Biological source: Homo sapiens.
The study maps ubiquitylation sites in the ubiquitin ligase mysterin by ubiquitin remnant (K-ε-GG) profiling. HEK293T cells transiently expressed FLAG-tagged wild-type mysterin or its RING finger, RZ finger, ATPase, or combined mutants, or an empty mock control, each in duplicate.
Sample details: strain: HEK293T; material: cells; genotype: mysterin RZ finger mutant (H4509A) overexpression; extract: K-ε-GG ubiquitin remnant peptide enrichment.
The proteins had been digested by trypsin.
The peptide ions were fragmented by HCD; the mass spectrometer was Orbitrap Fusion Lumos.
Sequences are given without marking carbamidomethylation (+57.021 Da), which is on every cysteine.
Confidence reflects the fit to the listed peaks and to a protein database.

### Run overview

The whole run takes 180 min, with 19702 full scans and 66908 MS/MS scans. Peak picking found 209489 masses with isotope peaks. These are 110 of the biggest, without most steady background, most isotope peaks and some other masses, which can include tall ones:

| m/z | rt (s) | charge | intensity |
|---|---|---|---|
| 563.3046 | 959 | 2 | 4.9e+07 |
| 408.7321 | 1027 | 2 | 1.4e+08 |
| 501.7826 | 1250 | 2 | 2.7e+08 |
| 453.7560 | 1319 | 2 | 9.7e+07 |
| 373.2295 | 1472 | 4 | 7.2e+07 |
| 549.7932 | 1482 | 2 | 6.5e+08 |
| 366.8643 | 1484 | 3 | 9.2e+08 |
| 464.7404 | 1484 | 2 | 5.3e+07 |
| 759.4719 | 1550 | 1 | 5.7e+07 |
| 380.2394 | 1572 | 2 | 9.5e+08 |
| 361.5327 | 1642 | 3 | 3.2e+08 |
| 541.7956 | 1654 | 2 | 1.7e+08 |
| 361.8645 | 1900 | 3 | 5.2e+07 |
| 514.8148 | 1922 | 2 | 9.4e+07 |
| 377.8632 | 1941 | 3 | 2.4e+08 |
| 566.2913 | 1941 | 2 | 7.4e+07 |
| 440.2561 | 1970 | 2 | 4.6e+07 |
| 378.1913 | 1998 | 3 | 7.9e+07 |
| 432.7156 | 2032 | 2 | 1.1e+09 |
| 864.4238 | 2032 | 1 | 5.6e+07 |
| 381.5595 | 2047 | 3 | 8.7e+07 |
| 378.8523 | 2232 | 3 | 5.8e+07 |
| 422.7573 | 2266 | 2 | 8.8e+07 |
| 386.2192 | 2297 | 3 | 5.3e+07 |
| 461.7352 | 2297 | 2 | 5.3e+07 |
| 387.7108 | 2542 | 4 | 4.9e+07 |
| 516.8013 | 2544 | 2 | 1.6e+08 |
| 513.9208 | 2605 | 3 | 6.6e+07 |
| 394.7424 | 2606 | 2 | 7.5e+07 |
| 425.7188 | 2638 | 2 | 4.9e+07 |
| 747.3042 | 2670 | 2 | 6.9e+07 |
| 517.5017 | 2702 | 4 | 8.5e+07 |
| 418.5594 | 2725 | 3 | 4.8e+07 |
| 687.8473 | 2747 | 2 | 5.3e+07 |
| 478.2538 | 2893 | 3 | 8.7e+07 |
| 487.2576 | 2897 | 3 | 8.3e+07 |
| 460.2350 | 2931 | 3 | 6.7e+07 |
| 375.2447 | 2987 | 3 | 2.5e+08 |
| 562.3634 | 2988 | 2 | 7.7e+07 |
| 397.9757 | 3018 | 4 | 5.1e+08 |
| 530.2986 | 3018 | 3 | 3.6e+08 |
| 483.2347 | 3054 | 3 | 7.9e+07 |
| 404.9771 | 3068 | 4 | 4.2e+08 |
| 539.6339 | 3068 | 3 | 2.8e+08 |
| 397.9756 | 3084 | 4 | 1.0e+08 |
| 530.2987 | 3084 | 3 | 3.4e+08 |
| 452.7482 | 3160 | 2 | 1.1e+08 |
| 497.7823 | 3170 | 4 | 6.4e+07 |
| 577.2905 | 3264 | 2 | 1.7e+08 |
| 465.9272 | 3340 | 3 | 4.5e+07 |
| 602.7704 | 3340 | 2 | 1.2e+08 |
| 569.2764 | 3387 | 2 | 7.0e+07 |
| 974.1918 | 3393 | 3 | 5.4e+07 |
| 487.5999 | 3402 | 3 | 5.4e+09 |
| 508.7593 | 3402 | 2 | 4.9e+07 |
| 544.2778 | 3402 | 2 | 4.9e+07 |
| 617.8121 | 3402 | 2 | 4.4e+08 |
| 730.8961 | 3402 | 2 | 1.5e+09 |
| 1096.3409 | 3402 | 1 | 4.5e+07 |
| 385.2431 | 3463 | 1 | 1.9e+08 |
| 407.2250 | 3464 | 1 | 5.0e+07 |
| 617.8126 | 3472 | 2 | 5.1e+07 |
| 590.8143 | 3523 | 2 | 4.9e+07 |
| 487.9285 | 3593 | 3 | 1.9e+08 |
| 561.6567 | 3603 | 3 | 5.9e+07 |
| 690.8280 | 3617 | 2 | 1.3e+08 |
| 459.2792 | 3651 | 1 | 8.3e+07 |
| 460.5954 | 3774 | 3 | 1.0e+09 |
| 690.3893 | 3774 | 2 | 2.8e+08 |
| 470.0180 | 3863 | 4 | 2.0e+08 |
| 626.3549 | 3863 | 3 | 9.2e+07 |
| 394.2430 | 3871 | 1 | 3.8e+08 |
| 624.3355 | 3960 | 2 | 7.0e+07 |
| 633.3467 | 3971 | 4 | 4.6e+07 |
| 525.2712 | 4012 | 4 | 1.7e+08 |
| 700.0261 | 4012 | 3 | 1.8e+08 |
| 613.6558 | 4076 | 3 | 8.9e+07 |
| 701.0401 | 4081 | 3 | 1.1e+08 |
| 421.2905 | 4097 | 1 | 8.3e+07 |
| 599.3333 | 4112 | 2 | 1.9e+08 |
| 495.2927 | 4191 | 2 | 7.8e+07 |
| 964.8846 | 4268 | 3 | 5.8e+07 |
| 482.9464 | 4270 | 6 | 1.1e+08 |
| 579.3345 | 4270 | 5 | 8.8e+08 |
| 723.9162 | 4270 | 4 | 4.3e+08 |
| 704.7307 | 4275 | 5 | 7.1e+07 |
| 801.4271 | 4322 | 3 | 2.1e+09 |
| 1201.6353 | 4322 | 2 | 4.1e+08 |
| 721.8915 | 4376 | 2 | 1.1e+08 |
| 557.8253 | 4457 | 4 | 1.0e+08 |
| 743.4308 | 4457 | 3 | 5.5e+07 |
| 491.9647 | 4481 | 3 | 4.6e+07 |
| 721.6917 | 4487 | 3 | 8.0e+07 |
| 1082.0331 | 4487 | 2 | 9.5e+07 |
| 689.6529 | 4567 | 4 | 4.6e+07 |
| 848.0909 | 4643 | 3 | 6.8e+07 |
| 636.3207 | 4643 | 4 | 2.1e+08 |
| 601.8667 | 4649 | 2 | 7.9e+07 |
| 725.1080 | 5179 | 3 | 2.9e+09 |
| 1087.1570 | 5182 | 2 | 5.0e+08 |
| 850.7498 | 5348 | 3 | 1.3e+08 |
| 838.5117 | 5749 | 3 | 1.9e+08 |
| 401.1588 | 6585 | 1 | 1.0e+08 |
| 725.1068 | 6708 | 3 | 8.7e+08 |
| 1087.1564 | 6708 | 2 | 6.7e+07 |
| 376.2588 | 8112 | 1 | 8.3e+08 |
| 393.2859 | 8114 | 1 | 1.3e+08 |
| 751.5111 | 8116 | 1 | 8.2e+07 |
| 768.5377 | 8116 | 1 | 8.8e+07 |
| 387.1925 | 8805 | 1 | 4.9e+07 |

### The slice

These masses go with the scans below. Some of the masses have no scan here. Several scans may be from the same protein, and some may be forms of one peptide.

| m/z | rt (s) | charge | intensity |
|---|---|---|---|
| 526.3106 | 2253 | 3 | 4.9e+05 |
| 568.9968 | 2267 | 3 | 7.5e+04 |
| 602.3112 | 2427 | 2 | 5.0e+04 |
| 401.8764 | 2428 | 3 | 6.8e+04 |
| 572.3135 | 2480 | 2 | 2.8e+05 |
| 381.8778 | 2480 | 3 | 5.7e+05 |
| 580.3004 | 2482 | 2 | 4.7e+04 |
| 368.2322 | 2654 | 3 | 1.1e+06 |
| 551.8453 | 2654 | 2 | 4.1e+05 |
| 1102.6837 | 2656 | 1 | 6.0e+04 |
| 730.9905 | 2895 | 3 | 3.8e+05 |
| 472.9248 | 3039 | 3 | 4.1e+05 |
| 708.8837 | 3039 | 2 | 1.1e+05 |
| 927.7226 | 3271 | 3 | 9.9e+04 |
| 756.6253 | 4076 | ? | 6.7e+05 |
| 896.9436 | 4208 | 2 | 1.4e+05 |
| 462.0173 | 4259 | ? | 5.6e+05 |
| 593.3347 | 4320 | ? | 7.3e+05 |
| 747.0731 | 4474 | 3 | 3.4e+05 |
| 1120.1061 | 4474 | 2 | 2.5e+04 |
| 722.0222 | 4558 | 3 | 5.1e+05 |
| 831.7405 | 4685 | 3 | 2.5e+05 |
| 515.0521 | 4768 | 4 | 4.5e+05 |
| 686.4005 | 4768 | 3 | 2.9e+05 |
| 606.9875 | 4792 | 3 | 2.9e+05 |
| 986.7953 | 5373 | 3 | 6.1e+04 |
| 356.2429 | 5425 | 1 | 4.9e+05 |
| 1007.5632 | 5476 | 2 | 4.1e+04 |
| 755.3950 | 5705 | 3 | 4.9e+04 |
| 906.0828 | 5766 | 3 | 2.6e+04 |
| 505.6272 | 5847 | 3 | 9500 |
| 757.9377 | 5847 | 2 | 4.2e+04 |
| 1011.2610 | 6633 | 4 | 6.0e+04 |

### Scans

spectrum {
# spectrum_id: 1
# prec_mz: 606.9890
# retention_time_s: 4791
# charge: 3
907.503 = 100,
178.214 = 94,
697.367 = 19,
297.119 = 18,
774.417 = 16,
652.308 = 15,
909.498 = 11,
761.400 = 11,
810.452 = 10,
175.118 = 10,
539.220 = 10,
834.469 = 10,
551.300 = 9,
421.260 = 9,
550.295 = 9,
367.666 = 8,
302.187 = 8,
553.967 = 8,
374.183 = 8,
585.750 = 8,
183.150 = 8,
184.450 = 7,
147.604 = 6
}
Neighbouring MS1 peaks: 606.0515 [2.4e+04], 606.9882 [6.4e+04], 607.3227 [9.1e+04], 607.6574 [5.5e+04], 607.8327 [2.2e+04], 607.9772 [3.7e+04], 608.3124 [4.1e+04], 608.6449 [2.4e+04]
Leading candidate: EANAGNLK[+114.0429]PLFEFVR (prob. 90%)
From: Elongator complex protein 6 (ELP6, Q0PNE2)
Fragment assignments: 907.503 [y7] | 697.367 [y5] | 297.119 [b3-H2O] | 652.308 [b7-H2O] | 810.452 [y6] | 175.118 [y1] | 539.220 [b6-H2O] | 421.260 [y3] | 550.295 [y4]

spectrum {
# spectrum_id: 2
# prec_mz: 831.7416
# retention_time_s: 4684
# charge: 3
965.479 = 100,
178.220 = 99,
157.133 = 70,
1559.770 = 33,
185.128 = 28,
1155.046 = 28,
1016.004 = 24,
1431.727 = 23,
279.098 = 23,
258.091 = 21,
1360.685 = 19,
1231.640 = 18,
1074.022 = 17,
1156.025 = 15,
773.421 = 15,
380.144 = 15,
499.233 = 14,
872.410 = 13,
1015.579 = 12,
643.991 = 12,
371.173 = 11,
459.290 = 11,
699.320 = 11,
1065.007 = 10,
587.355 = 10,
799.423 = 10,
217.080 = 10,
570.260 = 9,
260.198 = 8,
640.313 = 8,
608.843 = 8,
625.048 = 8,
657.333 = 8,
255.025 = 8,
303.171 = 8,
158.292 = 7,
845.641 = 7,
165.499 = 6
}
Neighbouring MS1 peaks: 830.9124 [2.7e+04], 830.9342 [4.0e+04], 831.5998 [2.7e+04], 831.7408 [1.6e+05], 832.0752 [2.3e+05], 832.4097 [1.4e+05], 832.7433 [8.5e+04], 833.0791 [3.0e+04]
Leading candidate: AIYDTPCIQAESEK[+114.0429]WQQALK (prob. 99%)
From: 26S proteasome non-ATPase regulatory subunit 12 (PSMD12, O00232)
Fragment assignments: 965.479 [y15 2+] | 157.133 [a2] | 1559.770 [y12] | 185.128 [b2] | 1155.046 [y18 2+] | 1016.004 [y16 2+] | 1431.727 [y11] | 279.098 [int YD] | 258.091 [int PC] | 1360.685 [y10] | 1231.640 [y9] | 773.421 [y6] | 380.144 [int YDT] | 499.233 [int PCIQ] | 1015.579 [y7] | 371.173 [int PCI] | 459.290 [y4] | 1065.007 [y17-NH3 2+] | 587.355 [y5] | 217.080 [int DT] | 260.198 [y2]

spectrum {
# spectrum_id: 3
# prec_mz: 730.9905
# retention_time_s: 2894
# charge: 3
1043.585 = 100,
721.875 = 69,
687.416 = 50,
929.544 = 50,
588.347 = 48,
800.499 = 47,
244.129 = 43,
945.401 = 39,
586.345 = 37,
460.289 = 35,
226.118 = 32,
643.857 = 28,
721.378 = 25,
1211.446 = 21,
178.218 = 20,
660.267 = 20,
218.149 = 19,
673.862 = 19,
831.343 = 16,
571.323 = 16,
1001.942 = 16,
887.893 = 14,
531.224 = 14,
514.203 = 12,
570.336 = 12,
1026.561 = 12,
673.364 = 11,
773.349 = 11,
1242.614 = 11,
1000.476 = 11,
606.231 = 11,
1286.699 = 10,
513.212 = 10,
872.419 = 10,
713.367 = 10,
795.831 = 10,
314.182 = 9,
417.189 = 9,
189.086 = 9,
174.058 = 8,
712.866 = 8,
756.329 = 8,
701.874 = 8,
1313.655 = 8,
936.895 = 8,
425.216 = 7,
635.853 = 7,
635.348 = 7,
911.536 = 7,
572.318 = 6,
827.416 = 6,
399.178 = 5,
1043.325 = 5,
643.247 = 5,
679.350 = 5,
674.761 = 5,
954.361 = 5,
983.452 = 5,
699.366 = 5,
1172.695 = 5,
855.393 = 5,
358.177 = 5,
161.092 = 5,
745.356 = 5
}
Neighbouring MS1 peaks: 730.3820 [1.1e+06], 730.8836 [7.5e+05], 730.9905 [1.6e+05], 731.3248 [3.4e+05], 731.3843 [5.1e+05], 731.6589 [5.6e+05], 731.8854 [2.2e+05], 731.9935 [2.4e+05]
Leading candidate: STIDLAK[+114.0429]HPCNASMECDK (prob. 85%)
From: Zinc finger protein 330 (ZNF330, Q9Y3S2)
Fragment assignments: 244.129 [y2-H2O] | 945.401 [y15 2+] | 1211.446 [y10] | 831.343 [y13 2+] | 1001.942 [y16 2+] | 887.893 [y14 2+] | 606.231 [y10 2+] | 795.831 [y12 2+] | 189.086 [b2] | 936.895 [y15-NH3 2+] | 674.761 [y11 2+] | 954.361 [y8] | 161.092 [a2]

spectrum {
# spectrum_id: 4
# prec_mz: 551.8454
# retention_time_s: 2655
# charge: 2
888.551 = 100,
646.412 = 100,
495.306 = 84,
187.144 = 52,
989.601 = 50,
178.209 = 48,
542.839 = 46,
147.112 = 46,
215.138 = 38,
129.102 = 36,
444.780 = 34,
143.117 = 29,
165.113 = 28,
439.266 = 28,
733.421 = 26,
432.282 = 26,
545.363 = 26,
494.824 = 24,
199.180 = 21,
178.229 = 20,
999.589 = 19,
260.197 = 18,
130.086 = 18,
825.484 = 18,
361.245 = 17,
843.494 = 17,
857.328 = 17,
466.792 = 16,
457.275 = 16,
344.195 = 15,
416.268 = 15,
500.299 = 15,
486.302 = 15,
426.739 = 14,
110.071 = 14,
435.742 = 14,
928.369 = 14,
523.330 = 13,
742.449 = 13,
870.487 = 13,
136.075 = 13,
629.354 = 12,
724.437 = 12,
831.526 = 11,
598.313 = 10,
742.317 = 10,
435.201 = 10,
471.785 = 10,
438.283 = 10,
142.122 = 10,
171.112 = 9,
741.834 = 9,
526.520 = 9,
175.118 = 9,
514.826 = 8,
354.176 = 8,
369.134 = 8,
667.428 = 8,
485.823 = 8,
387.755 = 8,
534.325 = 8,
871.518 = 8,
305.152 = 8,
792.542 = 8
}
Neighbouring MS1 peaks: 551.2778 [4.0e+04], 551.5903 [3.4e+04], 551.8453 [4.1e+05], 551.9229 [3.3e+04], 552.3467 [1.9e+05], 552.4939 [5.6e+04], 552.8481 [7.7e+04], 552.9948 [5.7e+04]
Leading candidate: LTK[+114.0429]TLATIK (prob. 99%)
From: 26S proteasome non-ATPase regulatory subunit 12 (PSMD12, O00232)
Fragment assignments: 888.551 [y7] | 646.412 [y6] | 495.306 [y8 2+] | 187.144 [a2] | 989.601 [y8] | 542.839 [parent-H2O 2+] | 147.112 [y1] | 215.138 [b2] | 129.102 [y1-H2O] | 444.780 [y7 2+] | 439.266 [b3-H2O] | 432.282 [y4] | 545.363 [y5] | 260.197 [y2] | 130.086 [y1-NH3] | 825.484 [b7-H2O] | 361.245 [y3] | 843.494 [b7] | 457.275 [b3] | 344.195 [int TK[+114.0429]] | 486.302 [y8-H2O 2+] | 742.449 [b6] | 724.437 [b6-H2O] | 871.518 [y7-NH3]

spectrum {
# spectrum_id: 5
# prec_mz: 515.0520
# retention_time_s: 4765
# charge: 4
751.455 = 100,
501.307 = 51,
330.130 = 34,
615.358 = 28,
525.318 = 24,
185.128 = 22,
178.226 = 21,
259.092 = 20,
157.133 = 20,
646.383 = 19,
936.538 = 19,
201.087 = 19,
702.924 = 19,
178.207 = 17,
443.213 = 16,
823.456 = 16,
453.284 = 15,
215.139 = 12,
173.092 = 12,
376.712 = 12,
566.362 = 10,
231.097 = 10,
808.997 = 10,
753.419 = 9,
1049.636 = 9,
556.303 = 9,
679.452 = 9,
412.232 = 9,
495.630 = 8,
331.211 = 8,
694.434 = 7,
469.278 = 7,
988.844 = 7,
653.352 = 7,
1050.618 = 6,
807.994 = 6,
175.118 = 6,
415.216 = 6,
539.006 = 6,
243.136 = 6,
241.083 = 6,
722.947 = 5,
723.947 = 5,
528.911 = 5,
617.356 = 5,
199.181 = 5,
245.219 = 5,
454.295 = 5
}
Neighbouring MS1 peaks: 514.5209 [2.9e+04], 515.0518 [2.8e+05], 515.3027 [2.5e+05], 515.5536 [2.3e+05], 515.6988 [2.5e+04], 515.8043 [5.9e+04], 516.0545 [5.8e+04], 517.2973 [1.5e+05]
Leading candidate: LAEEIPLK[+114.0429]ILAHNGLVGR (prob. 99%)
From: Insulin-like growth factor 2 mRNA-binding protein 2 (IGF2BP2, Q9Y6M1)
Fragment assignments: 751.455 [y13 2+] | 501.307 [y5] | 330.130 [int AEE] | 615.358 [y6] | 525.318 [y10 2+] | 185.128 [b2] | 259.092 [int EE] | 157.133 [a2] | 646.383 [y11 2+] | 936.538 [y9] | 201.087 [int AE] | 702.924 [y12 2+] | 443.213 [b4] | 823.456 [y8] | 453.284 [int PLK[+114.0429]] | 215.139 [int EI-CO] | 173.092 [int AE-CO] | 376.712 [y7 2+] | 231.097 [int EE-CO] | 1049.636 [y10] | 556.303 [b5] | 679.452 [int PLK[+114.0429]IL] | 412.232 [y8 2+] | 331.211 [y3] | 653.352 [b6] | 807.994 [y14 2+] | 175.118 [y1] | 415.216 [a4] | 539.006 [y14 3+] | 243.136 [int EI] | 241.083 [int EE-H2O]

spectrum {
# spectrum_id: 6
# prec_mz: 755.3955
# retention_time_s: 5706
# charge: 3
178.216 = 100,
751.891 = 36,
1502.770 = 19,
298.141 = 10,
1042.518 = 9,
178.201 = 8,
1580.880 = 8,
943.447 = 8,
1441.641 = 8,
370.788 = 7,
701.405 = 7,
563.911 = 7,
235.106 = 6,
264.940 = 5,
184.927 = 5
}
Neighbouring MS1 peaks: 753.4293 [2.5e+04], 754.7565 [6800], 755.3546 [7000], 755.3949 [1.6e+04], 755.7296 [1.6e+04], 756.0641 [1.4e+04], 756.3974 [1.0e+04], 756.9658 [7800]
Leading candidate: DTVYAVIPAEK[+114.0429]FDLIWNR (prob. 60%)
From: ATP synthase mitochondrial F1 complex assembly factor 1 (ATPAF1, Q5TC12), if the peptide is right
Fragment assignments: 751.891 [y11 2+] | 1502.770 [y11] | 298.141 [b3-H2O] | 701.405 [y5]

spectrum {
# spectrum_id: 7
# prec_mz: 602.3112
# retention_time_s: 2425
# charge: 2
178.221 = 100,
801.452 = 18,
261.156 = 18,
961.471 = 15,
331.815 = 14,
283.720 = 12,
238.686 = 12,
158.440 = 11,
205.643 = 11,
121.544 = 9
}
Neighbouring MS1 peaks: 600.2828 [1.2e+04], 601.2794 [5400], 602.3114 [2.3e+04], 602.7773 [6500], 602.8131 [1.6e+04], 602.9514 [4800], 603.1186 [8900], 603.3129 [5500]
Leading candidate: K[+114.0429]CAADLGLNK (prob. 90%)
From: Adenosine 5'-monophosphoramidase HINT1 (HINT1, P49773)
Fragment assignments: 801.452 [y8] | 261.156 [y2] | 961.471 [y9]

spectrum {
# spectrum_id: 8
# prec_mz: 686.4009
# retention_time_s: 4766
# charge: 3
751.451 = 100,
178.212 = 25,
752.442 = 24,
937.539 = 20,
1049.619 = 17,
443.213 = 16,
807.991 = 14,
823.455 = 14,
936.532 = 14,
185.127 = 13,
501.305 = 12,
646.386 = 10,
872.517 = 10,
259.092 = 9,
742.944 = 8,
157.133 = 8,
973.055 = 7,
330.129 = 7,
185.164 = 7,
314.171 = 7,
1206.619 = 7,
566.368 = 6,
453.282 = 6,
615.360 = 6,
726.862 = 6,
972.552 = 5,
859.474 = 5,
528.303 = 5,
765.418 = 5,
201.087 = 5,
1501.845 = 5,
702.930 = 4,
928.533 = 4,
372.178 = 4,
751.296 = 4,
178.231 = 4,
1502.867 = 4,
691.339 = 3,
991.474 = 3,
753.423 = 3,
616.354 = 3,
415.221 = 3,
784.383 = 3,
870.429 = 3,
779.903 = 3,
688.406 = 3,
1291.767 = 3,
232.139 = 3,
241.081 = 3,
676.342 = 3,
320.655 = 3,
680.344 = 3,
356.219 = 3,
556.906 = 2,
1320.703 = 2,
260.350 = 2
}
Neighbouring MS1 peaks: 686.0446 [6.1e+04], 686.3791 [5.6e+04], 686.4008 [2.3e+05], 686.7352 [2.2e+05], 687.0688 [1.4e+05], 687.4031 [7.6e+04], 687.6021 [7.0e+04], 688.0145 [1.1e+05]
The same neutral mass as scan 5, in a different charge state and at about the same time. The peaks in common include scan 5's y6, y8, y9, y10, y11 2+, y12 2+, y13 2+ and y14 2+.
Leading candidate: LAEEIPLK[+114.0429]ILAHNGLVGR (prob. 99%)
From: Insulin-like growth factor 2 mRNA-binding protein 2 (IGF2BP2, Q9Y6M1)
Fragment assignments: 751.451 [y13 2+] | 1049.619 [y10] | 443.213 [b4] | 807.991 [y14 2+] | 823.455 [y8] | 936.532 [y9] | 185.127 [b2] | 501.305 [y5] | 646.386 [y11 2+] | 872.517 [y15 2+] | 259.092 [int EE] | 742.944 [y13-NH3 2+] | 157.133 [a2] | 973.055 [y17 2+ isotope] | 330.129 [int AEE] | 314.171 [b3] | 566.368 [int IPLK[+114.0429]] | 453.282 [int PLK[+114.0429]] | 615.360 [y6] | 972.552 [y17 2+] | 201.087 [int AE] | 702.930 [y12 2+] | 928.533 [y16-NH3 2+] | 372.178 [int EEI] | 415.221 [a4] | 1291.767 [y11] | 232.139 [y2] | 241.081 [int EE-H2O]

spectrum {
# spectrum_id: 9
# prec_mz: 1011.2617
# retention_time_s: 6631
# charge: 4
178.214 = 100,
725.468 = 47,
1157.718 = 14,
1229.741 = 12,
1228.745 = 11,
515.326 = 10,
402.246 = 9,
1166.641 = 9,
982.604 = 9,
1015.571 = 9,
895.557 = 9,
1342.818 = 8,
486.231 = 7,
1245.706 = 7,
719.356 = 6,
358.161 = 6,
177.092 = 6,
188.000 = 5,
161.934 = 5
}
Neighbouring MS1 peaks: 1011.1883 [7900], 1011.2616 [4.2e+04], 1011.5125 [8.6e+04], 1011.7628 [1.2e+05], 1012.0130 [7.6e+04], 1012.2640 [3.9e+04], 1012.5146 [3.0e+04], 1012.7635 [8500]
Leading candidate: DLEQDEAFIPVGESLK[+114.0429]DLIDQSQSSGSGSGLPLLVQR (prob. 60%)
From: Bone morphogenetic protein receptor type-1A (BMPR1A, P36894), if the peptide is right
Fragment assignments: 725.468 [y6] | 515.326 [y4] | 402.246 [y3] | 1166.641 [y12-NH3] | 982.604 [y9] | 358.161 [b3]

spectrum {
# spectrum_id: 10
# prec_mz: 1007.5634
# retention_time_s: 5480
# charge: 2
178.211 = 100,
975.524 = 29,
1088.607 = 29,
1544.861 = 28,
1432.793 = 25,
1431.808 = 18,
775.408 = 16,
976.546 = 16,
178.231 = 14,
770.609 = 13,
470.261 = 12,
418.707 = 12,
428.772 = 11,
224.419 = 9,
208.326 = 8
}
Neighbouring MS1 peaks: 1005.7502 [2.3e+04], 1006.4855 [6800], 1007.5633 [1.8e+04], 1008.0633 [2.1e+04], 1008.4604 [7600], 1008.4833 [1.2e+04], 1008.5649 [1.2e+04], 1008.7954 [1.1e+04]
Leading candidate: LQEVIETLLSLEK[+114.0429]QTR (prob. 90%)
From: 26S proteasome non-ATPase regulatory subunit 12 (PSMD12, O00232)
Fragment assignments: 975.524 [y7] | 1088.607 [y8] | 1544.861 [y12] | 775.408 [y5] | 470.261 [b4]

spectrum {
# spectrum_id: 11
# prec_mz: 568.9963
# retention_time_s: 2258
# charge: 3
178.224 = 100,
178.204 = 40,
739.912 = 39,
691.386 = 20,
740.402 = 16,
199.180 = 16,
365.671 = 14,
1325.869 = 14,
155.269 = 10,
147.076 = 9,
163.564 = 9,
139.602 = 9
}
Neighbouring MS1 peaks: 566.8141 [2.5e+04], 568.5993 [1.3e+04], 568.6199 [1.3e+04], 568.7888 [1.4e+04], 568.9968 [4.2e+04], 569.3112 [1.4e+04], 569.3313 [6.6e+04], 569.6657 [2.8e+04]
Leading candidate: LLPPKNPATK[+114.0429]QQKQ (prob. 20%); else LLPPKNPATKQQK[+114.0429]Q (prob. 20%); else LLPPK[+114.0429]NPATKQQKQ (prob. 15%)
From: Copine-3 (CPNE3, O75131), if the peptide is right
Fragment assignments for the leading candidate: 739.912 [y12 2+] | 691.386 [y11 2+] | 199.180 [a2] | 147.076 [y1]

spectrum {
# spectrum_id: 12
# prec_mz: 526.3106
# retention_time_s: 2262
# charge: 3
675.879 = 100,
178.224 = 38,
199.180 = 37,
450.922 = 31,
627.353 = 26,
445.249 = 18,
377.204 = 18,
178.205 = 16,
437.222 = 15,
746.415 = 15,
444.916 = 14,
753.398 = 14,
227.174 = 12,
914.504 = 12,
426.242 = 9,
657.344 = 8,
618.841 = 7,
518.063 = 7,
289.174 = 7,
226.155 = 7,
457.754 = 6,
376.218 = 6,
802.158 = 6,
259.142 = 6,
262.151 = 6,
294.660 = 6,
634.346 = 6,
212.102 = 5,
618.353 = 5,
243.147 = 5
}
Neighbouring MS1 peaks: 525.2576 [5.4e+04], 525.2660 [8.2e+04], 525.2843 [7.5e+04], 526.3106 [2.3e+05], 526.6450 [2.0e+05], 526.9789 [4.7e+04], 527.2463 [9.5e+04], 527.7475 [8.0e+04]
Leading candidate: LLPPKNPATK[+114.0429]QQK (prob. 80%); else LLPPKNPATKQQK[+114.0429] (prob. 5%)
From: Copine-3 (CPNE3, O75131)
Fragment assignments for the leading candidate: 675.879 [y11 2+] | 199.180 [a2] | 450.922 [y11 3+] | 627.353 [y10 2+] | 746.415 [y5] | 227.174 [b2] | 914.504 [y7] | 618.841 [y10-NH3 2+] | 226.155 [int PK] | 457.754 [y7 2+] | 212.102 [int NP] | 618.353 [y10-H2O 2+]

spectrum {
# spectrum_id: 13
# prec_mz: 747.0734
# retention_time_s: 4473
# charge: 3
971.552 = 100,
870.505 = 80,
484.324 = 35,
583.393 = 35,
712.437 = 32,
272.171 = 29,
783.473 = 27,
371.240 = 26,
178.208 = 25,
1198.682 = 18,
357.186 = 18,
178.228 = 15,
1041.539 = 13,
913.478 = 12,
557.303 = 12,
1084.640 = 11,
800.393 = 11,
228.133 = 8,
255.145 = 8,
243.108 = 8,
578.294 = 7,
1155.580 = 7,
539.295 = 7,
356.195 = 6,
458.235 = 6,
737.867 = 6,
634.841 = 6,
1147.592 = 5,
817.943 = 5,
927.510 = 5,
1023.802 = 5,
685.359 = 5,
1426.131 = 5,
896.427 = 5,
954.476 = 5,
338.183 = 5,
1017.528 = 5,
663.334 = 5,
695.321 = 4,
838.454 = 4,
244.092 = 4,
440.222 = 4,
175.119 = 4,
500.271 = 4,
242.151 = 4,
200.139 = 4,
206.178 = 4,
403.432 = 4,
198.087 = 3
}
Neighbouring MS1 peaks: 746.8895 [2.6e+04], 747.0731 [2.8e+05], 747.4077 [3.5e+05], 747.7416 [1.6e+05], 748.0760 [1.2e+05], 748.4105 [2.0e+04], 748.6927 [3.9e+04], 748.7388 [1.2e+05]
Leading candidate: GGK[+114.0429]TVNELQNLTSAEVIVPR (prob. 99%)
From: Insulin-like growth factor 2 mRNA-binding protein 2 (IGF2BP2, Q9Y6M1)
Fragment assignments: 971.552 [y9] | 870.505 [y8] | 484.324 [y4] | 583.393 [y5] | 712.437 [y6] | 272.171 [y2] | 783.473 [y7] | 371.240 [y3] | 1198.682 [y11] | 357.186 [b3] | 1041.539 [b9] | 913.478 [b8] | 557.303 [b5] | 1084.640 [y10] | 800.393 [b7] | 228.133 [int NL] | 255.145 [y2-NH3] | 243.108 [int QN] | 578.294 [b10 2+] | 1155.580 [b10] | 539.295 [b5-H2O] | 356.195 [int LQN] | 458.235 [b4] | 634.841 [b11 2+] | 685.359 [b12 2+] | 244.092 [int NE] | 440.222 [b4-H2O] | 175.119 [y1] | 242.151 [int LQ] | 200.139 [int NL-CO]

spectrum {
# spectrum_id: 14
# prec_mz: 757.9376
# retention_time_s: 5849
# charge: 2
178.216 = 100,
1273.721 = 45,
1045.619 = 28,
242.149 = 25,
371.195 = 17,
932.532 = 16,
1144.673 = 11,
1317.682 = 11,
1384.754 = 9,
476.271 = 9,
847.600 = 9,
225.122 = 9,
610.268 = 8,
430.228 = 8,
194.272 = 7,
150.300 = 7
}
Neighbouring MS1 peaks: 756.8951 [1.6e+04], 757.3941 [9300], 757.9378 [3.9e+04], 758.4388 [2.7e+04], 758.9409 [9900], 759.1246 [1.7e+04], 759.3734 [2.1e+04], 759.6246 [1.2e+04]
Leading candidate: LQEVIETLLSLEK (prob. 90%)
From: 26S proteasome non-ATPase regulatory subunit 12 (PSMD12, O00232)
Fragment assignments: 1273.721 [y11] | 1045.619 [y9] | 242.149 [b2] | 371.195 [b3] | 932.532 [y8] | 1144.673 [y10] | 1384.754 [y12-NH3] | 476.271 [y4] | 225.122 [b2-NH3]

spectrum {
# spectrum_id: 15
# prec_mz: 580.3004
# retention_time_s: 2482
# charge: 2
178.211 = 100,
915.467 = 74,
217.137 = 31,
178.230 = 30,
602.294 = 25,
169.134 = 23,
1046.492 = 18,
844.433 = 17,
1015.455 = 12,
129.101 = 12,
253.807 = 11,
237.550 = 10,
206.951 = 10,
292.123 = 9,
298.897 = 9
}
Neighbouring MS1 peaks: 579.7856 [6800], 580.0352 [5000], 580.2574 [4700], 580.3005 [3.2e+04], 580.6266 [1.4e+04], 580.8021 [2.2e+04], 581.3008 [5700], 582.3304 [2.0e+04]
Leading candidate: IMAK[+114.0429]YYTR (prob. 99%)
From: 26S proteasome non-ATPase regulatory subunit 12 (PSMD12, O00232)
Fragment assignments: 915.467 [y6] | 217.137 [a2] | 602.294 [y4] | 1046.492 [y7] | 844.433 [y5]

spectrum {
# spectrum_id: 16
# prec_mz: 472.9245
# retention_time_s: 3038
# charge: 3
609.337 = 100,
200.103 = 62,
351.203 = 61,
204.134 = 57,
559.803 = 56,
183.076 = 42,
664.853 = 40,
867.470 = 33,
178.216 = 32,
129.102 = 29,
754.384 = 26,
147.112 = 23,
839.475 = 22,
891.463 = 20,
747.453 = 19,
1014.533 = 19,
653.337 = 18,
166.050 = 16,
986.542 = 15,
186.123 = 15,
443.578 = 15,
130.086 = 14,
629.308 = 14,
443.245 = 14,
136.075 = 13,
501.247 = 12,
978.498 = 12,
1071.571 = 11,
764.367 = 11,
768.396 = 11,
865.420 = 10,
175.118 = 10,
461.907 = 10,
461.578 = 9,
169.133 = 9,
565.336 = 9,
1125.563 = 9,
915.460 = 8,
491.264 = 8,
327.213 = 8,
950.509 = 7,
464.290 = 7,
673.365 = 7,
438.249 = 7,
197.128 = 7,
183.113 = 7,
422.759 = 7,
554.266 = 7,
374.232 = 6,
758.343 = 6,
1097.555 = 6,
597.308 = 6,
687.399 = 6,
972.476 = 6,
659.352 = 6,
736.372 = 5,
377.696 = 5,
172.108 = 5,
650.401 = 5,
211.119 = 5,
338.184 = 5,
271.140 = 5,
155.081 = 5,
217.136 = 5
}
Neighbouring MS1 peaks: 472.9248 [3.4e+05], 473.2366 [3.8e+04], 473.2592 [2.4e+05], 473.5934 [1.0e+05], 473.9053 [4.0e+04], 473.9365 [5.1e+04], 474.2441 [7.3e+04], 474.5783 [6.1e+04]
Leading candidate: AQVARPGGDTIFGK (prob. 99%)
From: Adenosine 5'-monophosphoramidase HINT1 (HINT1, P49773)
Fragment assignments: 609.337 [y12 2+] | 200.103 [b2] | 351.203 [y3] | 204.134 [y2] | 559.803 [y11 2+] | 183.076 [b2-NH3] | 664.853 [y13-NH3 2+] | 129.102 [y1-H2O] | 147.112 [y1] | 891.463 [y9] | 186.123 [y2-H2O] | 130.086 [y1-NH3] | 565.336 [y5] | 327.213 [int VAR] | 464.290 [y4] | 673.365 [y13 2+] | 172.108 [a2] | 155.081 [int PG]

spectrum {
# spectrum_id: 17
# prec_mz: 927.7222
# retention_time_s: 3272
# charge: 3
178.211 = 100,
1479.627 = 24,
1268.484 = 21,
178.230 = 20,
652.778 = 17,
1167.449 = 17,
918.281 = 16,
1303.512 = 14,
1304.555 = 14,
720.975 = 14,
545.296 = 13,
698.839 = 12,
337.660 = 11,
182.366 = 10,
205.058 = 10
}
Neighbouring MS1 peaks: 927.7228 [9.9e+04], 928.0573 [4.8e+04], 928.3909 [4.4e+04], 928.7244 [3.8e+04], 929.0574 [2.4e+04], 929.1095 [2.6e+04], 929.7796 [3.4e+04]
Leading candidate: K[+114.0429]CLSTHACACPLTDAECVECER (prob. 60%)
From: Zinc finger protein 330 (ZNF330, Q9Y3S2), if the peptide is right
Fragment assignments: 1268.484 [y10] | 1167.449 [y9] | 1303.512 [b10]

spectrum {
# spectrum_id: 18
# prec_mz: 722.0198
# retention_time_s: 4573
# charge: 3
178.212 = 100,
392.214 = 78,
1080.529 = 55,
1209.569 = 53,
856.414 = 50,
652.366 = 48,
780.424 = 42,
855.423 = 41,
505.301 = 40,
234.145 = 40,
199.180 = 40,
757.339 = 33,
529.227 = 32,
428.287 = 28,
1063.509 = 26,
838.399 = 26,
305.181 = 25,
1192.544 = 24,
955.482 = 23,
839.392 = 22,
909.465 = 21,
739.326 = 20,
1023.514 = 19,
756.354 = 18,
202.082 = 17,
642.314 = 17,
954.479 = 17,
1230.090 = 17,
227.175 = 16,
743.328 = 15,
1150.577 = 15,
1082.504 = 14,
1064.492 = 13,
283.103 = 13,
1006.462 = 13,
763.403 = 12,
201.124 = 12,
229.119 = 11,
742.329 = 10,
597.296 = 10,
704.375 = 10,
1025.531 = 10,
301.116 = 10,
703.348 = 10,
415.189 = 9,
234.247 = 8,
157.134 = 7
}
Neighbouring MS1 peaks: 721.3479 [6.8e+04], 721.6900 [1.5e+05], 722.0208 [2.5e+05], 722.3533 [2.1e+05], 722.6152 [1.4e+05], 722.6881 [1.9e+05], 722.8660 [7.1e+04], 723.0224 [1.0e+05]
Leading candidate: unidentified
A peptide near this m/z would explain some peaks: LGEDNINVVEGNEQFISASK (3+, m/z 721.69): 234.145 [y2] | 305.181 [y3] | 392.214 [y4] | 505.301 [y5] | 529.227 [b5] | 652.366 [y6] | 756.354 [b7] | 780.424 [y7] | 855.423 [b8] | 909.465 [y8] | 1023.514 [y9] | 1080.529 [y10] | 1209.569 [y11]

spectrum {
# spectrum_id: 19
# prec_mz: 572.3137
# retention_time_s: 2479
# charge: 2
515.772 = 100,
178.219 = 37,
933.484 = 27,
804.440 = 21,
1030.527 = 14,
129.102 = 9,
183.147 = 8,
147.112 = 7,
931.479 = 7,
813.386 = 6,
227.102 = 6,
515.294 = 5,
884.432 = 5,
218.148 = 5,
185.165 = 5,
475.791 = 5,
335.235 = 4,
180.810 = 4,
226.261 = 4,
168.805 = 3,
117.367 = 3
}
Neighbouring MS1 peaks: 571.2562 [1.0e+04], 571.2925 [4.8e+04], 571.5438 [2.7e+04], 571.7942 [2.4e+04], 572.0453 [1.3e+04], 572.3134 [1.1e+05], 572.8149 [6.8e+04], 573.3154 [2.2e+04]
Leading candidate: LPECAK[+114.0429]LAK (prob. 99%)
From: 26S proteasome non-ATPase regulatory subunit 12 (PSMD12, O00232)
Fragment assignments: 515.772 [y8 2+] | 933.484 [y7] | 804.440 [y6] | 1030.527 [y8] | 129.102 [y1-H2O] | 183.147 [a2] | 147.112 [y1] | 813.386 [b6] | 227.102 [int PE] | 218.148 [y2]

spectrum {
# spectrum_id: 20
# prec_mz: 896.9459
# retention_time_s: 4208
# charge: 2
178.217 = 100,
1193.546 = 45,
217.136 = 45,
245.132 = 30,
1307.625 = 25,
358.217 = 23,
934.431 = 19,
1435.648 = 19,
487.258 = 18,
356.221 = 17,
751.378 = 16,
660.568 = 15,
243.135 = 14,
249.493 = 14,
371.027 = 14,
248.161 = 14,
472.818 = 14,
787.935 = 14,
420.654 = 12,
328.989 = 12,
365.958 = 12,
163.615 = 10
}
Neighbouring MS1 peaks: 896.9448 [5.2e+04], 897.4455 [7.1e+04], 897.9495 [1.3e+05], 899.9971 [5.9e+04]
Leading candidate: MILEIMQK[+114.0429]EADETK (prob. 90%)
From: Insulin-like growth factor 2 mRNA-binding protein 2 (IGF2BP2, Q9Y6M1)
Fragment assignments: 1193.546 [y9] | 217.136 [a2] | 245.132 [b2] | 358.217 [b3] | 487.258 [b4] | 356.221 [int ILE] | 243.135 [int LE] | 248.161 [y2]

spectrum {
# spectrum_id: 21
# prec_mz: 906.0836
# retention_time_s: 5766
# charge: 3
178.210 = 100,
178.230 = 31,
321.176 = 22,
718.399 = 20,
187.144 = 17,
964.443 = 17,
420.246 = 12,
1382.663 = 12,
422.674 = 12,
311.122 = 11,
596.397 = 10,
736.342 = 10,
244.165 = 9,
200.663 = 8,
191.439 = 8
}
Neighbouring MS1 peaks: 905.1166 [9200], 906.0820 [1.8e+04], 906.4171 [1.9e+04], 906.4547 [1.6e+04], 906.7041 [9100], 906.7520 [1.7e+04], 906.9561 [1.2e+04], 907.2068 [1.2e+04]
Leading candidate: TIELSDDDFLGECECTLGQIVSSK (prob. 60%)
From: Copine-3 (CPNE3, O75131), if the peptide is right
Fragment assignments: 321.176 [y3] | 718.399 [y7] | 187.144 [a2] | 420.246 [y4]

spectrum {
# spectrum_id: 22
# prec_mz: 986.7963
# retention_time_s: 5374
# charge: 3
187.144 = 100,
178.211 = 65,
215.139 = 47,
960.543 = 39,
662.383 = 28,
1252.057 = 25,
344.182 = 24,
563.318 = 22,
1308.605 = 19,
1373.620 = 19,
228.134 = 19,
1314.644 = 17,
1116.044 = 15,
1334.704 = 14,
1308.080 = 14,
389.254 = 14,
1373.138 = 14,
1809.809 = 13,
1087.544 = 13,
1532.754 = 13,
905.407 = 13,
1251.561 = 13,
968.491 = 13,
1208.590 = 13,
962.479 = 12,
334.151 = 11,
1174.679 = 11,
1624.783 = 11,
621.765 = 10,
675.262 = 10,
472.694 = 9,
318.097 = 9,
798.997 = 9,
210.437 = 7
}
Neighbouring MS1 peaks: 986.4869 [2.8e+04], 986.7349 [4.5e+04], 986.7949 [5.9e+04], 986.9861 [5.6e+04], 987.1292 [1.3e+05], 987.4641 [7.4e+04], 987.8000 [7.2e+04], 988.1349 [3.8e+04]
Leading candidate: TIELSDDDFLGECECTLGQIVSSK[+114.0429]K (prob. 80%); else TIELSDDDFLGECECTLGQIVSSKK[+114.0429] (prob. 10%)
From: Copine-3 (CPNE3, O75131)
Fragment assignments for the leading candidate: 187.144 [a2] | 215.139 [b2] | 960.543 [y8] | 662.383 [y5] | 1252.057 [y21 2+ isotope] | 344.182 [b3] | 563.318 [y4] | 1334.704 [y11] | 1308.080 [y22 2+] | 389.254 [y2] | 1251.561 [y21 2+] | 1174.679 [y10]

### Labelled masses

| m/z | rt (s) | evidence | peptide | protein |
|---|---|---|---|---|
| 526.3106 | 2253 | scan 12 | LLPPKNPATK[+114.0429]QQK (site uncertain) | CPNE3 |
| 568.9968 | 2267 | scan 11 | LLPPKNPATK[+114.0429]QQKQ (only a guess) | CPNE3, if the peptide is right |
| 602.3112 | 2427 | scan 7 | K[+114.0429]CAADLGLNK | HINT1 |
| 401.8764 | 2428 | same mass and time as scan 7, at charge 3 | K[+114.0429]CAADLGLNK | HINT1 |
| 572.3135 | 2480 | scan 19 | LPECAK[+114.0429]LAK | PSMD12 |
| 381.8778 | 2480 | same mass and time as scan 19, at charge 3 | LPECAK[+114.0429]LAK | PSMD12 |
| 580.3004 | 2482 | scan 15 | IMAK[+114.0429]YYTR | PSMD12 |
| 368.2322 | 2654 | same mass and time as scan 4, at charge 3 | LTK[+114.0429]TLATIK | PSMD12 |
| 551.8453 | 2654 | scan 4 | LTK[+114.0429]TLATIK | PSMD12 |
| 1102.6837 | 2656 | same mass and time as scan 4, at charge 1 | LTK[+114.0429]TLATIK | PSMD12 |
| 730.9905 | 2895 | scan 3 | STIDLAK[+114.0429]HPCNASMECDK | ZNF330 |
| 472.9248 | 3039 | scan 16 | AQVARPGGDTIFGK | HINT1 |
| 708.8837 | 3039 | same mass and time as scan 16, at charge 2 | AQVARPGGDTIFGK | HINT1 |
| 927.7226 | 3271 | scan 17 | K[+114.0429]CLSTHACACPLTDAECVECER (uncertain) | ZNF330, if the peptide is right |
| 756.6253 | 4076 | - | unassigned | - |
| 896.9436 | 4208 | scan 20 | MILEIMQK[+114.0429]EADETK | IGF2BP2 |
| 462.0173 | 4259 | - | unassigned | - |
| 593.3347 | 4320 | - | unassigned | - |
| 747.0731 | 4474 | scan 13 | GGK[+114.0429]TVNELQNLTSAEVIVPR | IGF2BP2 |
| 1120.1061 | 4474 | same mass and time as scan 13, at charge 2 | GGK[+114.0429]TVNELQNLTSAEVIVPR | IGF2BP2 |
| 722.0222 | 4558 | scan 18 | unassigned | - |
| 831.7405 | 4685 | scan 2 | AIYDTPCIQAESEK[+114.0429]WQQALK | PSMD12 |
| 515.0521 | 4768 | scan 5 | LAEEIPLK[+114.0429]ILAHNGLVGR | IGF2BP2 |
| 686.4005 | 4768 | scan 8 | LAEEIPLK[+114.0429]ILAHNGLVGR | IGF2BP2 |
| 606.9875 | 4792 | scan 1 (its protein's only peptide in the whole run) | EANAGNLK[+114.0429]PLFEFVR | ELP6 (rests on one peptide) |
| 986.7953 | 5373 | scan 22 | TIELSDDDFLGECECTLGQIVSSK[+114.0429]K (site uncertain) | CPNE3 |
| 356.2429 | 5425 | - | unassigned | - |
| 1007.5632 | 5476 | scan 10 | LQEVIETLLSLEK[+114.0429]QTR | PSMD12 |
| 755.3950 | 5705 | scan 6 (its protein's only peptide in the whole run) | DTVYAVIPAEK[+114.0429]FDLIWNR (uncertain) | ATPAF1, if the peptide is right (rests on one peptide) |
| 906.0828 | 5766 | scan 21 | TIELSDDDFLGECECTLGQIVSSK (uncertain) | CPNE3, if the peptide is right |
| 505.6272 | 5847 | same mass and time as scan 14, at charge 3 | LQEVIETLLSLEK | PSMD12 |
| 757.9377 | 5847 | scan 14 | LQEVIETLLSLEK | PSMD12 |
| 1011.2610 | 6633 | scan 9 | DLEQDEAFIPVGESLK[+114.0429]DLIDQSQSSGSGSGLPLLVQR (uncertain) | BMPR1A, if the peptide is right |

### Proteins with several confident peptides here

- Scans 2, 4, 10, 14, 15 and 19: 6 peptides of 26S proteasome non-ATPase regulatory subunit 12 (PSMD12, O00232). These scans cover residues 28-36, 40-55, 145-153, 249-268 and 365-372 of its 456 residues.
- Scans 5, 8, 13 and 20: 3 peptides of Insulin-like growth factor 2 mRNA-binding protein 2 (IGF2BP2, Q9Y6M1). These scans cover residues 257-288 and 528-547 of its 599 residues.
- Scans 7 and 16: 2 peptides of Adenosine 5'-monophosphoramidase HINT1 (HINT1, P49773). These scans cover residues 8-21 and 83-92 of its 126 residues.
- Scans 12 and 22: 2 peptides of Copine-3 (CPNE3, O75131). These scans cover residues 86-110 and 524-536 of its 537 residues. Scans 11 and 21 may belong here too.